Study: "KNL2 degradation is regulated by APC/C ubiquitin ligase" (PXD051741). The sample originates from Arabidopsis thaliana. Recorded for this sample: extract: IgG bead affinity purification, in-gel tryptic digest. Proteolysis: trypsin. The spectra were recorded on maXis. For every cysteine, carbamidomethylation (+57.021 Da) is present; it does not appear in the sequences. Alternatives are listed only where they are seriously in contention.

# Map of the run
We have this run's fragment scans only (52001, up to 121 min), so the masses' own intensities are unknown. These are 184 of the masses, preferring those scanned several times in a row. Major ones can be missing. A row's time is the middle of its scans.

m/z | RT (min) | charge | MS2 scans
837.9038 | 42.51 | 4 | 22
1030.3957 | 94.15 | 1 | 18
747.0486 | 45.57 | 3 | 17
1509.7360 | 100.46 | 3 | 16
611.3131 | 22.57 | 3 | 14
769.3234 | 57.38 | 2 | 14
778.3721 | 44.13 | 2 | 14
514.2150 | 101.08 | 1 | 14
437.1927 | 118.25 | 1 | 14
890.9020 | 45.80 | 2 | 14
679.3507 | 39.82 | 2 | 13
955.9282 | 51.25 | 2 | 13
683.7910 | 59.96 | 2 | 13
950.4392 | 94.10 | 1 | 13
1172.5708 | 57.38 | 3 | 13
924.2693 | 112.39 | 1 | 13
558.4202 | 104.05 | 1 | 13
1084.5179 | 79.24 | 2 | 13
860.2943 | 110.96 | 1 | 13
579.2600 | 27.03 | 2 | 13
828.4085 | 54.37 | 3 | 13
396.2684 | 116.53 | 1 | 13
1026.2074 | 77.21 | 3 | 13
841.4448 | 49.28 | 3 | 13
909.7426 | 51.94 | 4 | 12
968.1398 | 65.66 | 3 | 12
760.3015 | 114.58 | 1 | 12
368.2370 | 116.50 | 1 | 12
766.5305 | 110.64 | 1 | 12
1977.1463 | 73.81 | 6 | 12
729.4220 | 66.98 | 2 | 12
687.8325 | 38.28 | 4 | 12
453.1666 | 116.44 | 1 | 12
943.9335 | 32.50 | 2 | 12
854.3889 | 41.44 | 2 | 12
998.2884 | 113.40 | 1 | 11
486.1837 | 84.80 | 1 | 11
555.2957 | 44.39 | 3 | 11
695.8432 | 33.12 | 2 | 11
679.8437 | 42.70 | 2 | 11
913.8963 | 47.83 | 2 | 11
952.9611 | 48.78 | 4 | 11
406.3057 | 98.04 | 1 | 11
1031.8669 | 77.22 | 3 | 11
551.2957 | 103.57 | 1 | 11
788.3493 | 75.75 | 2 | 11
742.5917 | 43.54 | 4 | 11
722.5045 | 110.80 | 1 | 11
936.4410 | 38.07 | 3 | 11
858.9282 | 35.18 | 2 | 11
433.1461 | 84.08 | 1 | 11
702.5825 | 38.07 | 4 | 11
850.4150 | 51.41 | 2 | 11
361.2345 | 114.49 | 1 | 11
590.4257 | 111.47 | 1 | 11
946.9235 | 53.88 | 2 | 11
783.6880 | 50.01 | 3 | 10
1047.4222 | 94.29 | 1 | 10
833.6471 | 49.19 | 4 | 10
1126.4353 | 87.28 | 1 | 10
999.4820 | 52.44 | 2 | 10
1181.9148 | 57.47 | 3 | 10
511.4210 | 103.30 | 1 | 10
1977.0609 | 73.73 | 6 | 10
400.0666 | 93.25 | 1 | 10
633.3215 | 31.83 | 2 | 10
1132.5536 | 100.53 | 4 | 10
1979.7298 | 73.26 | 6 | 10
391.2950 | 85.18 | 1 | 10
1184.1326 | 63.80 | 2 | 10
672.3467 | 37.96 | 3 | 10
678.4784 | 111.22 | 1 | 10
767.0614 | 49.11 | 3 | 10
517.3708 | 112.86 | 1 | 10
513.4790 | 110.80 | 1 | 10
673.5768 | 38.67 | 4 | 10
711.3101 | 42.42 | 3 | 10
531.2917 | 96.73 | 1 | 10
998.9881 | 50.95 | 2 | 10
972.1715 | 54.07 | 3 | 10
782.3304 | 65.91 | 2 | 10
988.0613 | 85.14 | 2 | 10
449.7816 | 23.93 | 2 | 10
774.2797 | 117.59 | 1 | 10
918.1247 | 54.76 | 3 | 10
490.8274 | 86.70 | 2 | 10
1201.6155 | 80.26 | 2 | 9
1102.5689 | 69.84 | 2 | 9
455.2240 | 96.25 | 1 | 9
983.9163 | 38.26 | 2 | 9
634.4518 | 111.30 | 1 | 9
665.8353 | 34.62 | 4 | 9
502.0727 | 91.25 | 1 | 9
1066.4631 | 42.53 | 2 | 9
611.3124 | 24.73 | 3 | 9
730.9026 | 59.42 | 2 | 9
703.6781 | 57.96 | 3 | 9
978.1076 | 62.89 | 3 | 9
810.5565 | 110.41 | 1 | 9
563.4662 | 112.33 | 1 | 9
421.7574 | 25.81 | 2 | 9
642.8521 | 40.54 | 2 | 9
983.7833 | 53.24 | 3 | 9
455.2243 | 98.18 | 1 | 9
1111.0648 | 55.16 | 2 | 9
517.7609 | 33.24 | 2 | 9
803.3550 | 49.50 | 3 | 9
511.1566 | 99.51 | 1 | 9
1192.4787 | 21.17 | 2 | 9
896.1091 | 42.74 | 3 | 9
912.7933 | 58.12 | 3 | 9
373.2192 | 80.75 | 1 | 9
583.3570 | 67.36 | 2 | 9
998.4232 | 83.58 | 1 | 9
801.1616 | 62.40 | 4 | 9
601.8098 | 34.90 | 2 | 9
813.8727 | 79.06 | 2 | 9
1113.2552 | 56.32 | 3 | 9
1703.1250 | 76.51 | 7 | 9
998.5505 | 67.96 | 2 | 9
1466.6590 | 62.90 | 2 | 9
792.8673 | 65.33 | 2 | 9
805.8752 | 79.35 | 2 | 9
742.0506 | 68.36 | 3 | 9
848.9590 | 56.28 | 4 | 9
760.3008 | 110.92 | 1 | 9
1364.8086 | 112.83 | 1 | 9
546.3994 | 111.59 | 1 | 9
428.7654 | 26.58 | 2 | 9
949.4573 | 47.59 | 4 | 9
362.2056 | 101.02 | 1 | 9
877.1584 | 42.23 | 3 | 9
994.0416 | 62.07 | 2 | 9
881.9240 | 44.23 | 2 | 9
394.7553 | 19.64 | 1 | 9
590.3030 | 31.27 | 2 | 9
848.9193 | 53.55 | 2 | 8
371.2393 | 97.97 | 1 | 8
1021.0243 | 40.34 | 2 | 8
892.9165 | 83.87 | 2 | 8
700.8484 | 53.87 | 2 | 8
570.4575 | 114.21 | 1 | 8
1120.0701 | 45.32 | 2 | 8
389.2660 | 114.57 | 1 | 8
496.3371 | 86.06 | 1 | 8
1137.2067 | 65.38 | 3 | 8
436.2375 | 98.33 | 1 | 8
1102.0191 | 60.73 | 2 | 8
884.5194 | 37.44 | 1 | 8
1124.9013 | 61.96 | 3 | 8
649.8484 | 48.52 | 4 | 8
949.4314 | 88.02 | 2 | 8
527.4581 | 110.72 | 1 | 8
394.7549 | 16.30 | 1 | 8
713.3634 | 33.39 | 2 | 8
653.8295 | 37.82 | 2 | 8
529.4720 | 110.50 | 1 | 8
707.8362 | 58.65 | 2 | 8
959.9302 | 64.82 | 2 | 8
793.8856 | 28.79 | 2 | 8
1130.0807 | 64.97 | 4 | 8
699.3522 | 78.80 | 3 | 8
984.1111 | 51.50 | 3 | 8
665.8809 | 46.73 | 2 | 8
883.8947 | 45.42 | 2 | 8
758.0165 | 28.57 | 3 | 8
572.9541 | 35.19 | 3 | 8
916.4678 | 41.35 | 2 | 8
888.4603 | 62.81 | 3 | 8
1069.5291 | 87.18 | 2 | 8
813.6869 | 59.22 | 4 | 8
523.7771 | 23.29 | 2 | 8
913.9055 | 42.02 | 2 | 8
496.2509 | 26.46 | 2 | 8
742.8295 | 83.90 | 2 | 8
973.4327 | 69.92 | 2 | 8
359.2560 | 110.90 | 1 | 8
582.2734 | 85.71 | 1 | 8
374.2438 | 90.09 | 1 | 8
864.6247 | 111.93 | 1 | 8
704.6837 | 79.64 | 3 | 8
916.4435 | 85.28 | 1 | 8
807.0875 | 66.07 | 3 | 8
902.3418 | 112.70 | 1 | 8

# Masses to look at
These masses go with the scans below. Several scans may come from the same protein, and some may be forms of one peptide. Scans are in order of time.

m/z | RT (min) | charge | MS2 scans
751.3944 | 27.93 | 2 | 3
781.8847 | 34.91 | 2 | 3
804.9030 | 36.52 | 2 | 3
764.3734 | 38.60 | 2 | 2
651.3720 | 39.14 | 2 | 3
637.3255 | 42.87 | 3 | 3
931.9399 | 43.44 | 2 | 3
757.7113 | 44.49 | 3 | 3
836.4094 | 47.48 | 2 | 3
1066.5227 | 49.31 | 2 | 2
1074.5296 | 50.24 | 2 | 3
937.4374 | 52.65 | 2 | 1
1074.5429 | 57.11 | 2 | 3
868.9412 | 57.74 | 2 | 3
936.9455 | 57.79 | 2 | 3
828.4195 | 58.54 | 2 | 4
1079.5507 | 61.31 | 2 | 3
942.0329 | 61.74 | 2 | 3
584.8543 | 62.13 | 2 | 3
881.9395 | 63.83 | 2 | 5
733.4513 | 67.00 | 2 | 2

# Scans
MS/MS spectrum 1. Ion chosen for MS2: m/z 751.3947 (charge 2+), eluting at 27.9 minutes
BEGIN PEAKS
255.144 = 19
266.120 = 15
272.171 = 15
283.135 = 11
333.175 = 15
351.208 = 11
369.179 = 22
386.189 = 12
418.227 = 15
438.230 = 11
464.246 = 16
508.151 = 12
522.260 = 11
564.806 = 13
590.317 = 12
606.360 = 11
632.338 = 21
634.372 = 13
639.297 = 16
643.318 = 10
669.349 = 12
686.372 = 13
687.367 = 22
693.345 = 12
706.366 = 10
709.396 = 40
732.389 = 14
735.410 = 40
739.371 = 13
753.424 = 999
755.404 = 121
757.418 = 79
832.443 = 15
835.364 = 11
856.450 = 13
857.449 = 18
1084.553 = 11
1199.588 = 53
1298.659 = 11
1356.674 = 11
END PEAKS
Putative peptide: LREEAASVVEDVGK
ID confidence: 0.90
Could also be: none found
Assigned peaks: 1199.59 b11, 832.44 y8, 418.23 y4, 856.45 b8, 739.37 b7-H2O, 669.35 b13-H2O(2+), 1084.55 b10, 1298.66 b12

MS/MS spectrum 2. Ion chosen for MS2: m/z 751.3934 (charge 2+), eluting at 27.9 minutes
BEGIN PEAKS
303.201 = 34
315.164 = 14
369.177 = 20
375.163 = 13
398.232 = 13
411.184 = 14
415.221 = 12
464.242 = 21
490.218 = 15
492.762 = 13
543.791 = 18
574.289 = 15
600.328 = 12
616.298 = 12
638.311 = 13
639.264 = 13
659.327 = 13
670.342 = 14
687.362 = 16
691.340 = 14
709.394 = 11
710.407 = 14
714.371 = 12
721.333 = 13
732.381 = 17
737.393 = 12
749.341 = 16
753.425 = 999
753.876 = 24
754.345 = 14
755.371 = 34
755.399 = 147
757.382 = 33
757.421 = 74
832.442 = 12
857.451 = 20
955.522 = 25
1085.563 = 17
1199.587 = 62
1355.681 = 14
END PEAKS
Putative peptide: LREEAASVVEDVGK
ID confidence: 0.90
Could also be: none found
Assigned peaks: 1199.59 b11, 303.20 y3, 757.38 b7, 955.52 b9, 1085.56 y11-H2O, 1355.68 b13, 670.34 b6, 832.44 y8

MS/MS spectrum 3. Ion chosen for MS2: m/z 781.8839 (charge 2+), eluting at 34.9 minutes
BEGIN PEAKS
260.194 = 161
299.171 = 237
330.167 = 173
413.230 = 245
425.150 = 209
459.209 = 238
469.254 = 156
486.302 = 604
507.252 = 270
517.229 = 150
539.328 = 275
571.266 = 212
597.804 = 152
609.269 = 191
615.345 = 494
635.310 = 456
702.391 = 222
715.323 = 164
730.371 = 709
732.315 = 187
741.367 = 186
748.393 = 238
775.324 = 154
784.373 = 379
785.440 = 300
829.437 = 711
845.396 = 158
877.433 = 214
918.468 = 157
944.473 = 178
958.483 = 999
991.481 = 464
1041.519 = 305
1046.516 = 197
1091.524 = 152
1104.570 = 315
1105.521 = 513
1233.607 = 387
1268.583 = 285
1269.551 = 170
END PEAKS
Putative peptide: SEIELNELQSSGTR
ID confidence: 0.99
Could also be: none found
Assigned peaks: 991.48 y9, 635.31 y6, 1233.61 y11, 1104.57 y10, 507.25 y5, 748.39 y7, 459.21 b4, 877.43 y8, 330.17 b3

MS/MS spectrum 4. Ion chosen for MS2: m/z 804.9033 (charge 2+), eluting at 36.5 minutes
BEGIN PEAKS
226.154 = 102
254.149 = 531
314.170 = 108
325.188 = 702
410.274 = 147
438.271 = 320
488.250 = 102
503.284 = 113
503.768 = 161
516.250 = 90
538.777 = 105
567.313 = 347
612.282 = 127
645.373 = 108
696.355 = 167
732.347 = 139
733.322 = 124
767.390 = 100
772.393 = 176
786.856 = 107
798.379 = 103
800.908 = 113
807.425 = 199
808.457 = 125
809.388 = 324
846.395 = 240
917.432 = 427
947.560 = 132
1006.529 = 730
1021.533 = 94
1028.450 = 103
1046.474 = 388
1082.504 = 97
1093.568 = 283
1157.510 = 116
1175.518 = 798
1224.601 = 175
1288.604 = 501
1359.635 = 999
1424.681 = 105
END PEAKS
Putative peptide: ALAEMSPYTTAQVAR
ID confidence: 0.90
Could also be: none found
Assigned peaks: 1006.53 y9, 1093.57 y10, 1224.60 y11, 503.77 y9(2+), 645.37 y6, 1424.68 y13, 488.25 a5, 516.25 b5

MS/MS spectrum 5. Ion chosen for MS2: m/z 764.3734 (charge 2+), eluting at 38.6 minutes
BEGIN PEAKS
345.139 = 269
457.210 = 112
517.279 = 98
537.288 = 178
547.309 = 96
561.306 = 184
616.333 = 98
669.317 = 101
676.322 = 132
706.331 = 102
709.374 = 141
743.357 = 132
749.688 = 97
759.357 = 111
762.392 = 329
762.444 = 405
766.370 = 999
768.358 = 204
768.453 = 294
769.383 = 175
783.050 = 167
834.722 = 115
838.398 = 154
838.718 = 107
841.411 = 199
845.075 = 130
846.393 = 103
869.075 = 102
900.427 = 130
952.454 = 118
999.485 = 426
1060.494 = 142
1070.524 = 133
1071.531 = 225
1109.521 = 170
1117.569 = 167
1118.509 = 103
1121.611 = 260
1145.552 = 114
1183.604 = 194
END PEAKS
Putative peptide: SEQLAGTVQFYER
ID confidence: 0.90
Could also be: none found
Assigned peaks: 999.49 y8, 345.14 b3, 841.41 y6, 1183.60 y10, 1070.52 y9, 669.32 b7-H2O

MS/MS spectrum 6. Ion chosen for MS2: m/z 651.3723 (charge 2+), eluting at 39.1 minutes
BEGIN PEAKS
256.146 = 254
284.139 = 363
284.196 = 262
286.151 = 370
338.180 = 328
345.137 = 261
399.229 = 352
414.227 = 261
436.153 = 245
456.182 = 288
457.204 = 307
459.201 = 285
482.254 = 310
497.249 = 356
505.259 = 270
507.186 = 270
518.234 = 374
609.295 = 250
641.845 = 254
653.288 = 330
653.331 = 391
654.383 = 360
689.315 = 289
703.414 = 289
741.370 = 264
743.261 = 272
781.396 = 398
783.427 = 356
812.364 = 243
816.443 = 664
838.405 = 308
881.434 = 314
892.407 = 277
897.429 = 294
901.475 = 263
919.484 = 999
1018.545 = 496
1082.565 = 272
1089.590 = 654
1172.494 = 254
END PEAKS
Putative peptide: LVAVSEQILSSR
ID confidence: 0.90
Could also be: none found
Assigned peaks: 919.48 y8, 1089.59 y10, 1018.55 y9, 703.41 y6, 901.48 y8-H2O, 284.20 b3

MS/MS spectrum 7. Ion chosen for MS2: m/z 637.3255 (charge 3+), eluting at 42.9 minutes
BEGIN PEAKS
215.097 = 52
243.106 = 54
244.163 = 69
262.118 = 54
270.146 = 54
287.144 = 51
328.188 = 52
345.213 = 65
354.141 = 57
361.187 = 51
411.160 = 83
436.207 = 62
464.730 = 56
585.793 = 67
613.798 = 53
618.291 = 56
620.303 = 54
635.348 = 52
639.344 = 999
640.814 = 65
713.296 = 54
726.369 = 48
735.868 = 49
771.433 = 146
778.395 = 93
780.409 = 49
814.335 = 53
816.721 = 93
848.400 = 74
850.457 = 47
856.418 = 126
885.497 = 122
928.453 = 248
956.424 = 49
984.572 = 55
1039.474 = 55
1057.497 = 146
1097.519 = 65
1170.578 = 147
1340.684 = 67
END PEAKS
Putative peptide: VVENQGLLESMDHLTPK
ID confidence: 0.99
Could also be: none found
Assigned peaks: 928.45 y8, 1170.58 y10, 1057.50 y9, 856.42 y15(2+), 244.16 y2, 585.79 y10(2+), 1340.68 y12, 345.21 y3, 464.73 y8(2+), 328.19 b3, 726.37 y13-NH3(2+)

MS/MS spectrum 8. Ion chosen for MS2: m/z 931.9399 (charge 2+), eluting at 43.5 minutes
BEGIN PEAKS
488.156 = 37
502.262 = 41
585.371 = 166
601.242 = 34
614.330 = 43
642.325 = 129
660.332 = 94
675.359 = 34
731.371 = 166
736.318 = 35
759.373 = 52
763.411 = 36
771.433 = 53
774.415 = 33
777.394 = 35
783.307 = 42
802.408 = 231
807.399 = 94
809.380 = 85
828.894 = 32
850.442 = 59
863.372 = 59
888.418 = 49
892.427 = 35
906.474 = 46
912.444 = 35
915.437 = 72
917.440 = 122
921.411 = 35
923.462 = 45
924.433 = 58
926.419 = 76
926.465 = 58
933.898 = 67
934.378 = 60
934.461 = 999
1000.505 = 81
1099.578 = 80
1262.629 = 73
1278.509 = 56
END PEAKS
Putative peptide: INDEEYVNDADPSILR
ID confidence: 0.90
Could also be: none found
Assigned peaks: 585.37 y5, 809.38 y14-H2O(2+), 1000.51 y9, 1099.58 y10, 1262.63 y11, 863.37 b7, 1278.51 b11, 771.43 y7, 601.24 b5

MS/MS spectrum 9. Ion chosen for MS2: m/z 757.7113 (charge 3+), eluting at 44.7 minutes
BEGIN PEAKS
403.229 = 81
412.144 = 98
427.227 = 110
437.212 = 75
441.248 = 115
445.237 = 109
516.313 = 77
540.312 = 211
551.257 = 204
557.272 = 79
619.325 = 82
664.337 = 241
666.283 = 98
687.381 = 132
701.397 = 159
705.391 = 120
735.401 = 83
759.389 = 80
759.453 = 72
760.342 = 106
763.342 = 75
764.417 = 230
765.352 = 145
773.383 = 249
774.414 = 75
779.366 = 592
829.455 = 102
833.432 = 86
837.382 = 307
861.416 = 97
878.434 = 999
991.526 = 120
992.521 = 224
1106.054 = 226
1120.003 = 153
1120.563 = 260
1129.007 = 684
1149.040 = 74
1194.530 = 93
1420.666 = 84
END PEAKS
Putative peptide: unidentified

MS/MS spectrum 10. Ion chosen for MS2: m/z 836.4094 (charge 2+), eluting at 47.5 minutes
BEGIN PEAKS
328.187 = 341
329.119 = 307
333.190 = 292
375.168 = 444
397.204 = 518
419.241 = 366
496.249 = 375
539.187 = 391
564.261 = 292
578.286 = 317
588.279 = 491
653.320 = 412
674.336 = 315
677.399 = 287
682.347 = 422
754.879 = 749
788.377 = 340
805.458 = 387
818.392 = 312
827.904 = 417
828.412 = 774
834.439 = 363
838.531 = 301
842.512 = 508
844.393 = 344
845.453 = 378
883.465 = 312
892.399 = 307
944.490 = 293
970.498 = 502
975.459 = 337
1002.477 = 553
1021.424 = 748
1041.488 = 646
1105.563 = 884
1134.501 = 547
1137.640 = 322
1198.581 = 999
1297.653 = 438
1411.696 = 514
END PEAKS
Putative peptide: YPNVNNSSYLTMLR
ID confidence: 0.99
Could also be: none found
Assigned peaks: 1198.58 y10, 828.41 parent-NH3(2+) M+1, 754.88 y13(2+), 1021.42 b9-H2O, 1134.50 b10-H2O, 1411.70 y12, 970.50 y8, 588.28 b5, 375.17 b3, 1297.65 y11, 827.90 parent-NH3(2+), 419.24 y3, 883.47 y7

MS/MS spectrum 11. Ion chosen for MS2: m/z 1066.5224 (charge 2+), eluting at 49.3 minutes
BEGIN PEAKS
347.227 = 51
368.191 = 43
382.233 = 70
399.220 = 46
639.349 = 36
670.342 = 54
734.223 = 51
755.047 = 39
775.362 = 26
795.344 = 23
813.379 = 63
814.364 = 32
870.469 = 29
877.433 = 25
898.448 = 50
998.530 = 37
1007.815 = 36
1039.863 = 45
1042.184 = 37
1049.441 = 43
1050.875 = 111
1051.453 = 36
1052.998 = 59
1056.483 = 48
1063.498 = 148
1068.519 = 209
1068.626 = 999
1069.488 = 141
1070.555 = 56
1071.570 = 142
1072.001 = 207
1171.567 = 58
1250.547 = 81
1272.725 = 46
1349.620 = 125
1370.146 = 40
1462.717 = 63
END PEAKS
Putative peptide: LEEQGILVDEEQECLLSK
ID confidence: 0.90
Could also be: none found
Assigned peaks: 1349.62 y11, 1250.55 y10, 1462.72 y12, 670.34 b6, 347.23 y3, 877.43 y7

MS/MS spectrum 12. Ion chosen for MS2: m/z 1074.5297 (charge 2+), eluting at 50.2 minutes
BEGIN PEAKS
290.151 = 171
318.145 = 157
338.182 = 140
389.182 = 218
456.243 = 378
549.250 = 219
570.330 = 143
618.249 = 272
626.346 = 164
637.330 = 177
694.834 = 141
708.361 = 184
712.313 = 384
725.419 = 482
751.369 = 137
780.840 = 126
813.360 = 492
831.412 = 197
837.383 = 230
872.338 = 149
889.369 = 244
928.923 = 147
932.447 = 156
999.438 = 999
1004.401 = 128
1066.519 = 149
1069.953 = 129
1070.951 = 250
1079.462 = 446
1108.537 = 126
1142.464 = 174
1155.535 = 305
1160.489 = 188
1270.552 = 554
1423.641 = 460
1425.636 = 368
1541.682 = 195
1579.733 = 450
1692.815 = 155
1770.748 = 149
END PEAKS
Putative peptide: AVADVIGVSNDQDGVADAIYR
ID confidence: 0.90
Could also be: none found
Assigned peaks: 725.42 b8, 1423.64 y13, 1579.73 y15, 456.24 b5, 708.36 y6, 637.33 y5, 626.35 b7, 1692.82 y16, 338.18 y2

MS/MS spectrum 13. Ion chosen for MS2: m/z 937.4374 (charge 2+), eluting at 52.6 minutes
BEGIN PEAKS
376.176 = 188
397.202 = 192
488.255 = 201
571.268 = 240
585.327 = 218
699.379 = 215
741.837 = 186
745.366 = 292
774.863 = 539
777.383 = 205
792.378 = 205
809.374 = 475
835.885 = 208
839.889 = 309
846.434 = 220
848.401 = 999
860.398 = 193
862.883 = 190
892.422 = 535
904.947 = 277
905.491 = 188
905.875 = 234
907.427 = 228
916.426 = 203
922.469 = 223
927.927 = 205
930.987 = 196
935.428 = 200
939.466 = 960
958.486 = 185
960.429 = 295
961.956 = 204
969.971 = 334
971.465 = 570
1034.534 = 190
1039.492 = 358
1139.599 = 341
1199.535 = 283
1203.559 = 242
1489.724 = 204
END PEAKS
Putative peptide: no confident match

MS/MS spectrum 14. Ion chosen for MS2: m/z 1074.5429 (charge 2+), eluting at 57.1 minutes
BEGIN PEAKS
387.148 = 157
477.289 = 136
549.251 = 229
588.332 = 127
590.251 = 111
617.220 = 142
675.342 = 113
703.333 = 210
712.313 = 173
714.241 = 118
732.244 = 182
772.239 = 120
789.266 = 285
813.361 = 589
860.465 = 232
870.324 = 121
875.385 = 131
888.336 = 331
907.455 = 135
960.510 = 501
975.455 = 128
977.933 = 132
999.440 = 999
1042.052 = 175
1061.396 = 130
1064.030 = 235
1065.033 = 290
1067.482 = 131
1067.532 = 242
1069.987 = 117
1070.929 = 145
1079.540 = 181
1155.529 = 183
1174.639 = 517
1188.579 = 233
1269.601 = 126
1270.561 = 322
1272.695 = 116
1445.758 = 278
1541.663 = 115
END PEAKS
Putative peptide: M[+15.9949]LVDDIGDVTITNDGATILR
ID confidence: 0.90
Could also be: none found
Assigned peaks: 1174.64 y11, 960.51 y9, 1445.76 y14, 1188.58 b11, 703.33 b6, 875.39 b8, 675.34 a6, 590.25 b5

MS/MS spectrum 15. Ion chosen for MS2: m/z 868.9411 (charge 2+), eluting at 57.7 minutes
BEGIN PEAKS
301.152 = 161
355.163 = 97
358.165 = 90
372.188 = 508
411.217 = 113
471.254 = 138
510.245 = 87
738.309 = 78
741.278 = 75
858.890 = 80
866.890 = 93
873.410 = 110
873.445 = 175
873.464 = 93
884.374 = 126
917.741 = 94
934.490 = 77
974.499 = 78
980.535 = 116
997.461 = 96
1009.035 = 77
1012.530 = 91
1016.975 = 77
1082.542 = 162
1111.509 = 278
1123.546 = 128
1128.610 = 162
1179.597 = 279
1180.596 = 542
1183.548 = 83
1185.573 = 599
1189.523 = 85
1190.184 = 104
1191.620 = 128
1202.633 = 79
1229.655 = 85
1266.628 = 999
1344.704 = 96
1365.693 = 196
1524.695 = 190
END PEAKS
Putative peptide: SVNAVSPSQFWM[+15.9949]VLR
ID confidence: 0.90
Could also be: none found
Assigned peaks: 1266.63 y10, 1185.57 b11-H2O, 372.19 b4, 1179.60 y9, 1365.69 y11, 1082.54 y8, 301.15 b3, 471.25 b5, 355.16 b4-NH3, 1202.63 y10-CH4SO

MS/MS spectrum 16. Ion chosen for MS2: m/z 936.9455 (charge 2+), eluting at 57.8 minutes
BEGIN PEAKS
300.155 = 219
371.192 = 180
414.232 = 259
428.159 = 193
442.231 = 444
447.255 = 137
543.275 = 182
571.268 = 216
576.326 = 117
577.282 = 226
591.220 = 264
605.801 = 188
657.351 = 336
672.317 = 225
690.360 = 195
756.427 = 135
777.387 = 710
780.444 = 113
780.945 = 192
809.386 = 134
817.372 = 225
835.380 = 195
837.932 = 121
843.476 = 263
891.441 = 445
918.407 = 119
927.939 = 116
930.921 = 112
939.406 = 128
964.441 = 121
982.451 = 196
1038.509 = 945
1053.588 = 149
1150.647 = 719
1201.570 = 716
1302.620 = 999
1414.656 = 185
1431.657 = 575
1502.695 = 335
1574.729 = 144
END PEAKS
Putative peptide: GLEAAETYFNSLDDSIK
ID confidence: 0.99
Could also be: none found
Assigned peaks: 1302.62 y11, 1038.51 y9, 1201.57 y10, 777.39 y7, 1431.66 y12, 891.44 y8, 442.23 b5, 1502.70 y13, 414.23 a5, 577.28 y5, 817.37 b8-H2O, 672.32 b7, 300.16 b3, 571.27 b6, 982.45 b9, 835.38 b8, 690.36 y6, 543.28 a6, 371.19 b4, 964.44 b9-H2O, 927.94 parent-H2O(2+)

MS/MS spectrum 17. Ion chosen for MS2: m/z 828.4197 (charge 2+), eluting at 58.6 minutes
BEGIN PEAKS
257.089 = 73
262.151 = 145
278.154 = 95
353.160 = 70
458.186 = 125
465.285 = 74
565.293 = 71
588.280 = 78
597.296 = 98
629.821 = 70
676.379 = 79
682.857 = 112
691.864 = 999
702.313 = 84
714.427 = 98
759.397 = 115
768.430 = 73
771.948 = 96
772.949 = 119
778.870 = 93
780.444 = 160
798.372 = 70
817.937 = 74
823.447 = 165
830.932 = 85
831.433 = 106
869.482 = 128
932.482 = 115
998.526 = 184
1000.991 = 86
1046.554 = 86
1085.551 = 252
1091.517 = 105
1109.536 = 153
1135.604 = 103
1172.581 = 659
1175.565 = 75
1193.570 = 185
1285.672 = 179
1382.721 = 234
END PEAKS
Putative peptide: WSPLSSETYTLLMK
ID confidence: 0.99
Could also be: none found
Assigned peaks: 691.86 y12(2+), 1172.58 y10, 1085.55 y9, 1382.72 y12, 998.53 y8, 1285.67 y11, 869.48 y7, 682.86 y12-H2O(2+), 278.15 y2, 768.43 y6, 353.16 b3-H2O

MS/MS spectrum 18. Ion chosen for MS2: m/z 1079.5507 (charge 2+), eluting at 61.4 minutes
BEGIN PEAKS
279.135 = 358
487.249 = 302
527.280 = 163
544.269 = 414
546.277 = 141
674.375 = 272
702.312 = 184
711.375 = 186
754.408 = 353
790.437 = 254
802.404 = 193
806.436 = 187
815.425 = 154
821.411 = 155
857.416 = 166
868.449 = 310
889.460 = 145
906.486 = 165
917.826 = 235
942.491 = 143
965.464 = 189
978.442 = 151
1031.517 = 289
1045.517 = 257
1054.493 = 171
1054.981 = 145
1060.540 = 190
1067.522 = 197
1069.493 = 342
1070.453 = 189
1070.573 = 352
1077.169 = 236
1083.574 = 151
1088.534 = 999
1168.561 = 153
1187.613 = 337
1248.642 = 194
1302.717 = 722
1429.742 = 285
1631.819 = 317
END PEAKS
Putative peptide: DNAIITTLEVGYNPIGPDGAK
ID confidence: 0.90
Could also be: none found
Assigned peaks: 1088.53 y11, 544.27 y6, 754.41 y8, 1070.57 b10, 1187.61 y12, 1631.82 y16, 868.45 y9, 487.25 y5, 1031.52 y10, 1429.74 y14, 711.38 b7-H2O, 527.28 b5

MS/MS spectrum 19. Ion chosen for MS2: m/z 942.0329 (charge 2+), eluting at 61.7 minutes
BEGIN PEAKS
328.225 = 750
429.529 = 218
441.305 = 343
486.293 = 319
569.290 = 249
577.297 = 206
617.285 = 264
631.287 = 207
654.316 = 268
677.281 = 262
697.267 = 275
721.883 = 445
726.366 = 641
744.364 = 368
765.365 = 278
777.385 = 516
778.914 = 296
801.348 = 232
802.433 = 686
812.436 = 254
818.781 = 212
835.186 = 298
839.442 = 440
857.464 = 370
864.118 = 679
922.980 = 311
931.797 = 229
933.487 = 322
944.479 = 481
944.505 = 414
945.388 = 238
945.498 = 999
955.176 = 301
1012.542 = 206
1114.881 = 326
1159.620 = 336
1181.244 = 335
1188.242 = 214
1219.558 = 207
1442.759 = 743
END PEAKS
Putative peptide: TLLLPSVNVFNAQPLEK
ID confidence: 0.90
Could also be: none found
Assigned peaks: 328.23 b3, 1442.76 y13, 721.88 y13(2+), 441.31 b4, 1159.62 y10, 486.29 y4

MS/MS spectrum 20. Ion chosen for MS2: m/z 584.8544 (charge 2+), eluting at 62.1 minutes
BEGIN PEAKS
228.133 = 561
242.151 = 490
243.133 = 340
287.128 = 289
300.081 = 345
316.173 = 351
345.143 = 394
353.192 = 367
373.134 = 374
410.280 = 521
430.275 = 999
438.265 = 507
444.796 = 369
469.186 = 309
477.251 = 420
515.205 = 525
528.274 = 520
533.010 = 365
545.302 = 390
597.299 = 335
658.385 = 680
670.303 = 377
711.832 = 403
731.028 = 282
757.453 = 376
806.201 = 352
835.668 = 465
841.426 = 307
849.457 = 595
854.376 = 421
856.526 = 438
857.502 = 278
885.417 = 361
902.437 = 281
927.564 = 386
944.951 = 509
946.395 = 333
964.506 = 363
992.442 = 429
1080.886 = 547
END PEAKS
Putative peptide: GIAAVVLDALAR
ID confidence: 0.99
Could also be: none found
Assigned peaks: 430.28 y4, 658.39 y6, 528.27 y5-NH3, 242.15 b3, 856.53 y8, 545.30 y5, 927.56 y9, 757.45 y7

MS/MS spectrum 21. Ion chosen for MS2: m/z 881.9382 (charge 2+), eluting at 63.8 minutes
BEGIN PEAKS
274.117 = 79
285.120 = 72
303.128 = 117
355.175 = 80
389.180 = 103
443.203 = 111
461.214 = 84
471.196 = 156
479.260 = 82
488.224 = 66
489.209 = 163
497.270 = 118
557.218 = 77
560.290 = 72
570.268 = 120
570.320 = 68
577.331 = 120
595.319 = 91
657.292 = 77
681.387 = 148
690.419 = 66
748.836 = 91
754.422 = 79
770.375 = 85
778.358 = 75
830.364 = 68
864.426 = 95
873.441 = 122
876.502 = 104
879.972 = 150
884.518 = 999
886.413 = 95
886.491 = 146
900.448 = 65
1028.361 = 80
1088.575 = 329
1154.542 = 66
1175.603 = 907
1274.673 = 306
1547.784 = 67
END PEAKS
Putative peptide: SQSWVSPDWLTSLTR
ID confidence: 0.99
Could also be: none found
Assigned peaks: 1175.60 y10, 1088.58 y9, 1274.67 y11, 489.21 b4, 471.20 b4-H2O, 570.27 b5-H2O, 577.33 y5, 303.13 b3, 876.50 y7, 461.21 a4, 274.12 int SW, 657.29 b6-H2O, 285.12 b3-H2O, 1547.78 y13, 690.42 y6

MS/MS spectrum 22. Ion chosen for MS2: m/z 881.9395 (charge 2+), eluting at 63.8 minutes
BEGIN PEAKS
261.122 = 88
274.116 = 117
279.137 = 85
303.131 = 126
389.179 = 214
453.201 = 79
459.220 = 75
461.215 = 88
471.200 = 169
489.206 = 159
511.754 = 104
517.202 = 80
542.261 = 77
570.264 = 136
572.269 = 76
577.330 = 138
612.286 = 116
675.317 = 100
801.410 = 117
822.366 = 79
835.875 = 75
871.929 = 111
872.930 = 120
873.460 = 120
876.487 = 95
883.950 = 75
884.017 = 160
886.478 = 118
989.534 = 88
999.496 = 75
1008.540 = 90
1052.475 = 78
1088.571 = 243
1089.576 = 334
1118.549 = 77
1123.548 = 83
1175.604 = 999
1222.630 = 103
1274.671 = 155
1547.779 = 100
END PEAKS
Same precursor as scan 21 and at about the same time. Recurring here: scan 21's b3, b4, y5, y7, y9, y10, y11 and y13.
Putative peptide: SQSWVSPDWLTSLTR
ID confidence: 0.99
Could also be: none found
Assigned peaks: 1175.60 y10, 1088.57 y9, 471.20 b4-H2O, 489.21 b4, 1274.67 y11, 577.33 y5, 570.26 b5-H2O, 303.13 b3, 872.93 parent-H2O(2+), 274.12 int SW, 1547.78 y13, 675.32 b6, 876.49 y7, 461.22 a4

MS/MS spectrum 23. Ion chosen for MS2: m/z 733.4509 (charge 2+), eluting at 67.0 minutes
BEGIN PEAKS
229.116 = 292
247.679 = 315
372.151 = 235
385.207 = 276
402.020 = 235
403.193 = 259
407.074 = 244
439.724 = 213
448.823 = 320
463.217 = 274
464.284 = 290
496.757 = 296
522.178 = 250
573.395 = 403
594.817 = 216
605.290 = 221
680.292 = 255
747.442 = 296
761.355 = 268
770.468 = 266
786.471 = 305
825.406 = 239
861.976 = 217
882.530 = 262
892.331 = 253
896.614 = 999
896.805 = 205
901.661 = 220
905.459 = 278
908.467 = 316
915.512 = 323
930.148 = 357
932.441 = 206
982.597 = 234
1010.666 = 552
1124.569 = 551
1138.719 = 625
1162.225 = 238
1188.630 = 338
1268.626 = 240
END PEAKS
Putative peptide: DLVGANPIILVITK
ID confidence: 0.90
Could also be: none found
Assigned peaks: 896.61 y8, 1138.72 y11, 1010.67 y9, 573.40 y5, 229.12 b2, 385.21 b4

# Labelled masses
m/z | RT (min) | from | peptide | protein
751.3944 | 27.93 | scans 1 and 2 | LREEAASVVEDVGK | HRA1
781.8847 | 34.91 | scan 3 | SEIELNELQSSGTR | HRA1
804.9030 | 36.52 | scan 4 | ALAEMSPYTTAQVAR | hypothetical protein (A0A7G2DTN6)
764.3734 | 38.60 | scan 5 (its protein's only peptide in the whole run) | SEQLAGTVQFYER | Sucrase/ferredoxin-like family protein (A0A5S9XW38) (rests on one peptide)
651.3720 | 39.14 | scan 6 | LVAVSEQILSSR | tRNA (guanine(10)-N(2))-methyltransferase (A0A5S9XFT6)
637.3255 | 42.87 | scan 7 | VVENQGLLESMDHLTPK | HRA1
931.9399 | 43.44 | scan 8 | INDEEYVNDADPSILR | Carotene epsilon-monooxygenase, chloroplastic (A0A5S9XL39)
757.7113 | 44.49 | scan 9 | no label | -
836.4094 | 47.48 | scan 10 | YPNVNNSSYLTMLR | At4g01990
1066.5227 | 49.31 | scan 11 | LEEQGILVDEEQECLLSK | At4g01990
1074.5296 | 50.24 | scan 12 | AVADVIGVSNDQDGVADAIYR | YBEY
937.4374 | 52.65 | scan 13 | no label | -
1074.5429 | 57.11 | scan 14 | M[+15.9949]LVDDIGDVTITNDGATILR | CCT1
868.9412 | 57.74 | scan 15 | SVNAVSPSQFWM[+15.9949]VLR | UBP6
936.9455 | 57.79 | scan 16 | GLEAAETYFNSLDDSIK | At4g01990
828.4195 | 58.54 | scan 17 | WSPLSSETYTLLMK | At4g01990
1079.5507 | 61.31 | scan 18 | DNAIITTLEVGYNPIGPDGAK | T10O24.12 (Q9XIK2)
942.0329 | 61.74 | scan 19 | TLLLPSVNVFNAQPLEK | Leucine-rich repeat (LRR) family protein (A0A5S9Y680)
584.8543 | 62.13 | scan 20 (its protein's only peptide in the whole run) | GIAAVVLDALAR | HTH TFE/IIEalpha-type domain-containing protein (A0A178W3V3) (rests on one peptide)
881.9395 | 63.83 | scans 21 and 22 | SQSWVSPDWLTSLTR | Carotene epsilon-monooxygenase, chloroplastic (A0A5S9XL39)
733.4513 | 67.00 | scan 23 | DLVGANPIILVITK | NOA1

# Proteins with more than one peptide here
- Scans 1, 2, 3 and 7: 3 peptides of Sequence-specific DNA binding transcription factor (HRA1, Q8RWY5). These scans cover residues 201-217, 325-338 and 410-423 of its 431 residues.
- Scans 8, 21 and 22: 2 peptides of Carotene epsilon-monooxygenase, chloroplastic (C24_LOCUS15564, A0A5S9XL39). These scans cover residues 53-67 and 308-323 of its 543 residues.
- Scans 10, 11, 16 and 17: 4 peptides of Pentatricopeptide repeat-containing protein At4g01990, mitochondrial (At4g01990, Q93WC5). These scans cover residues 122-138, 311-324, 453-466 and 482-499 of its 502 residues.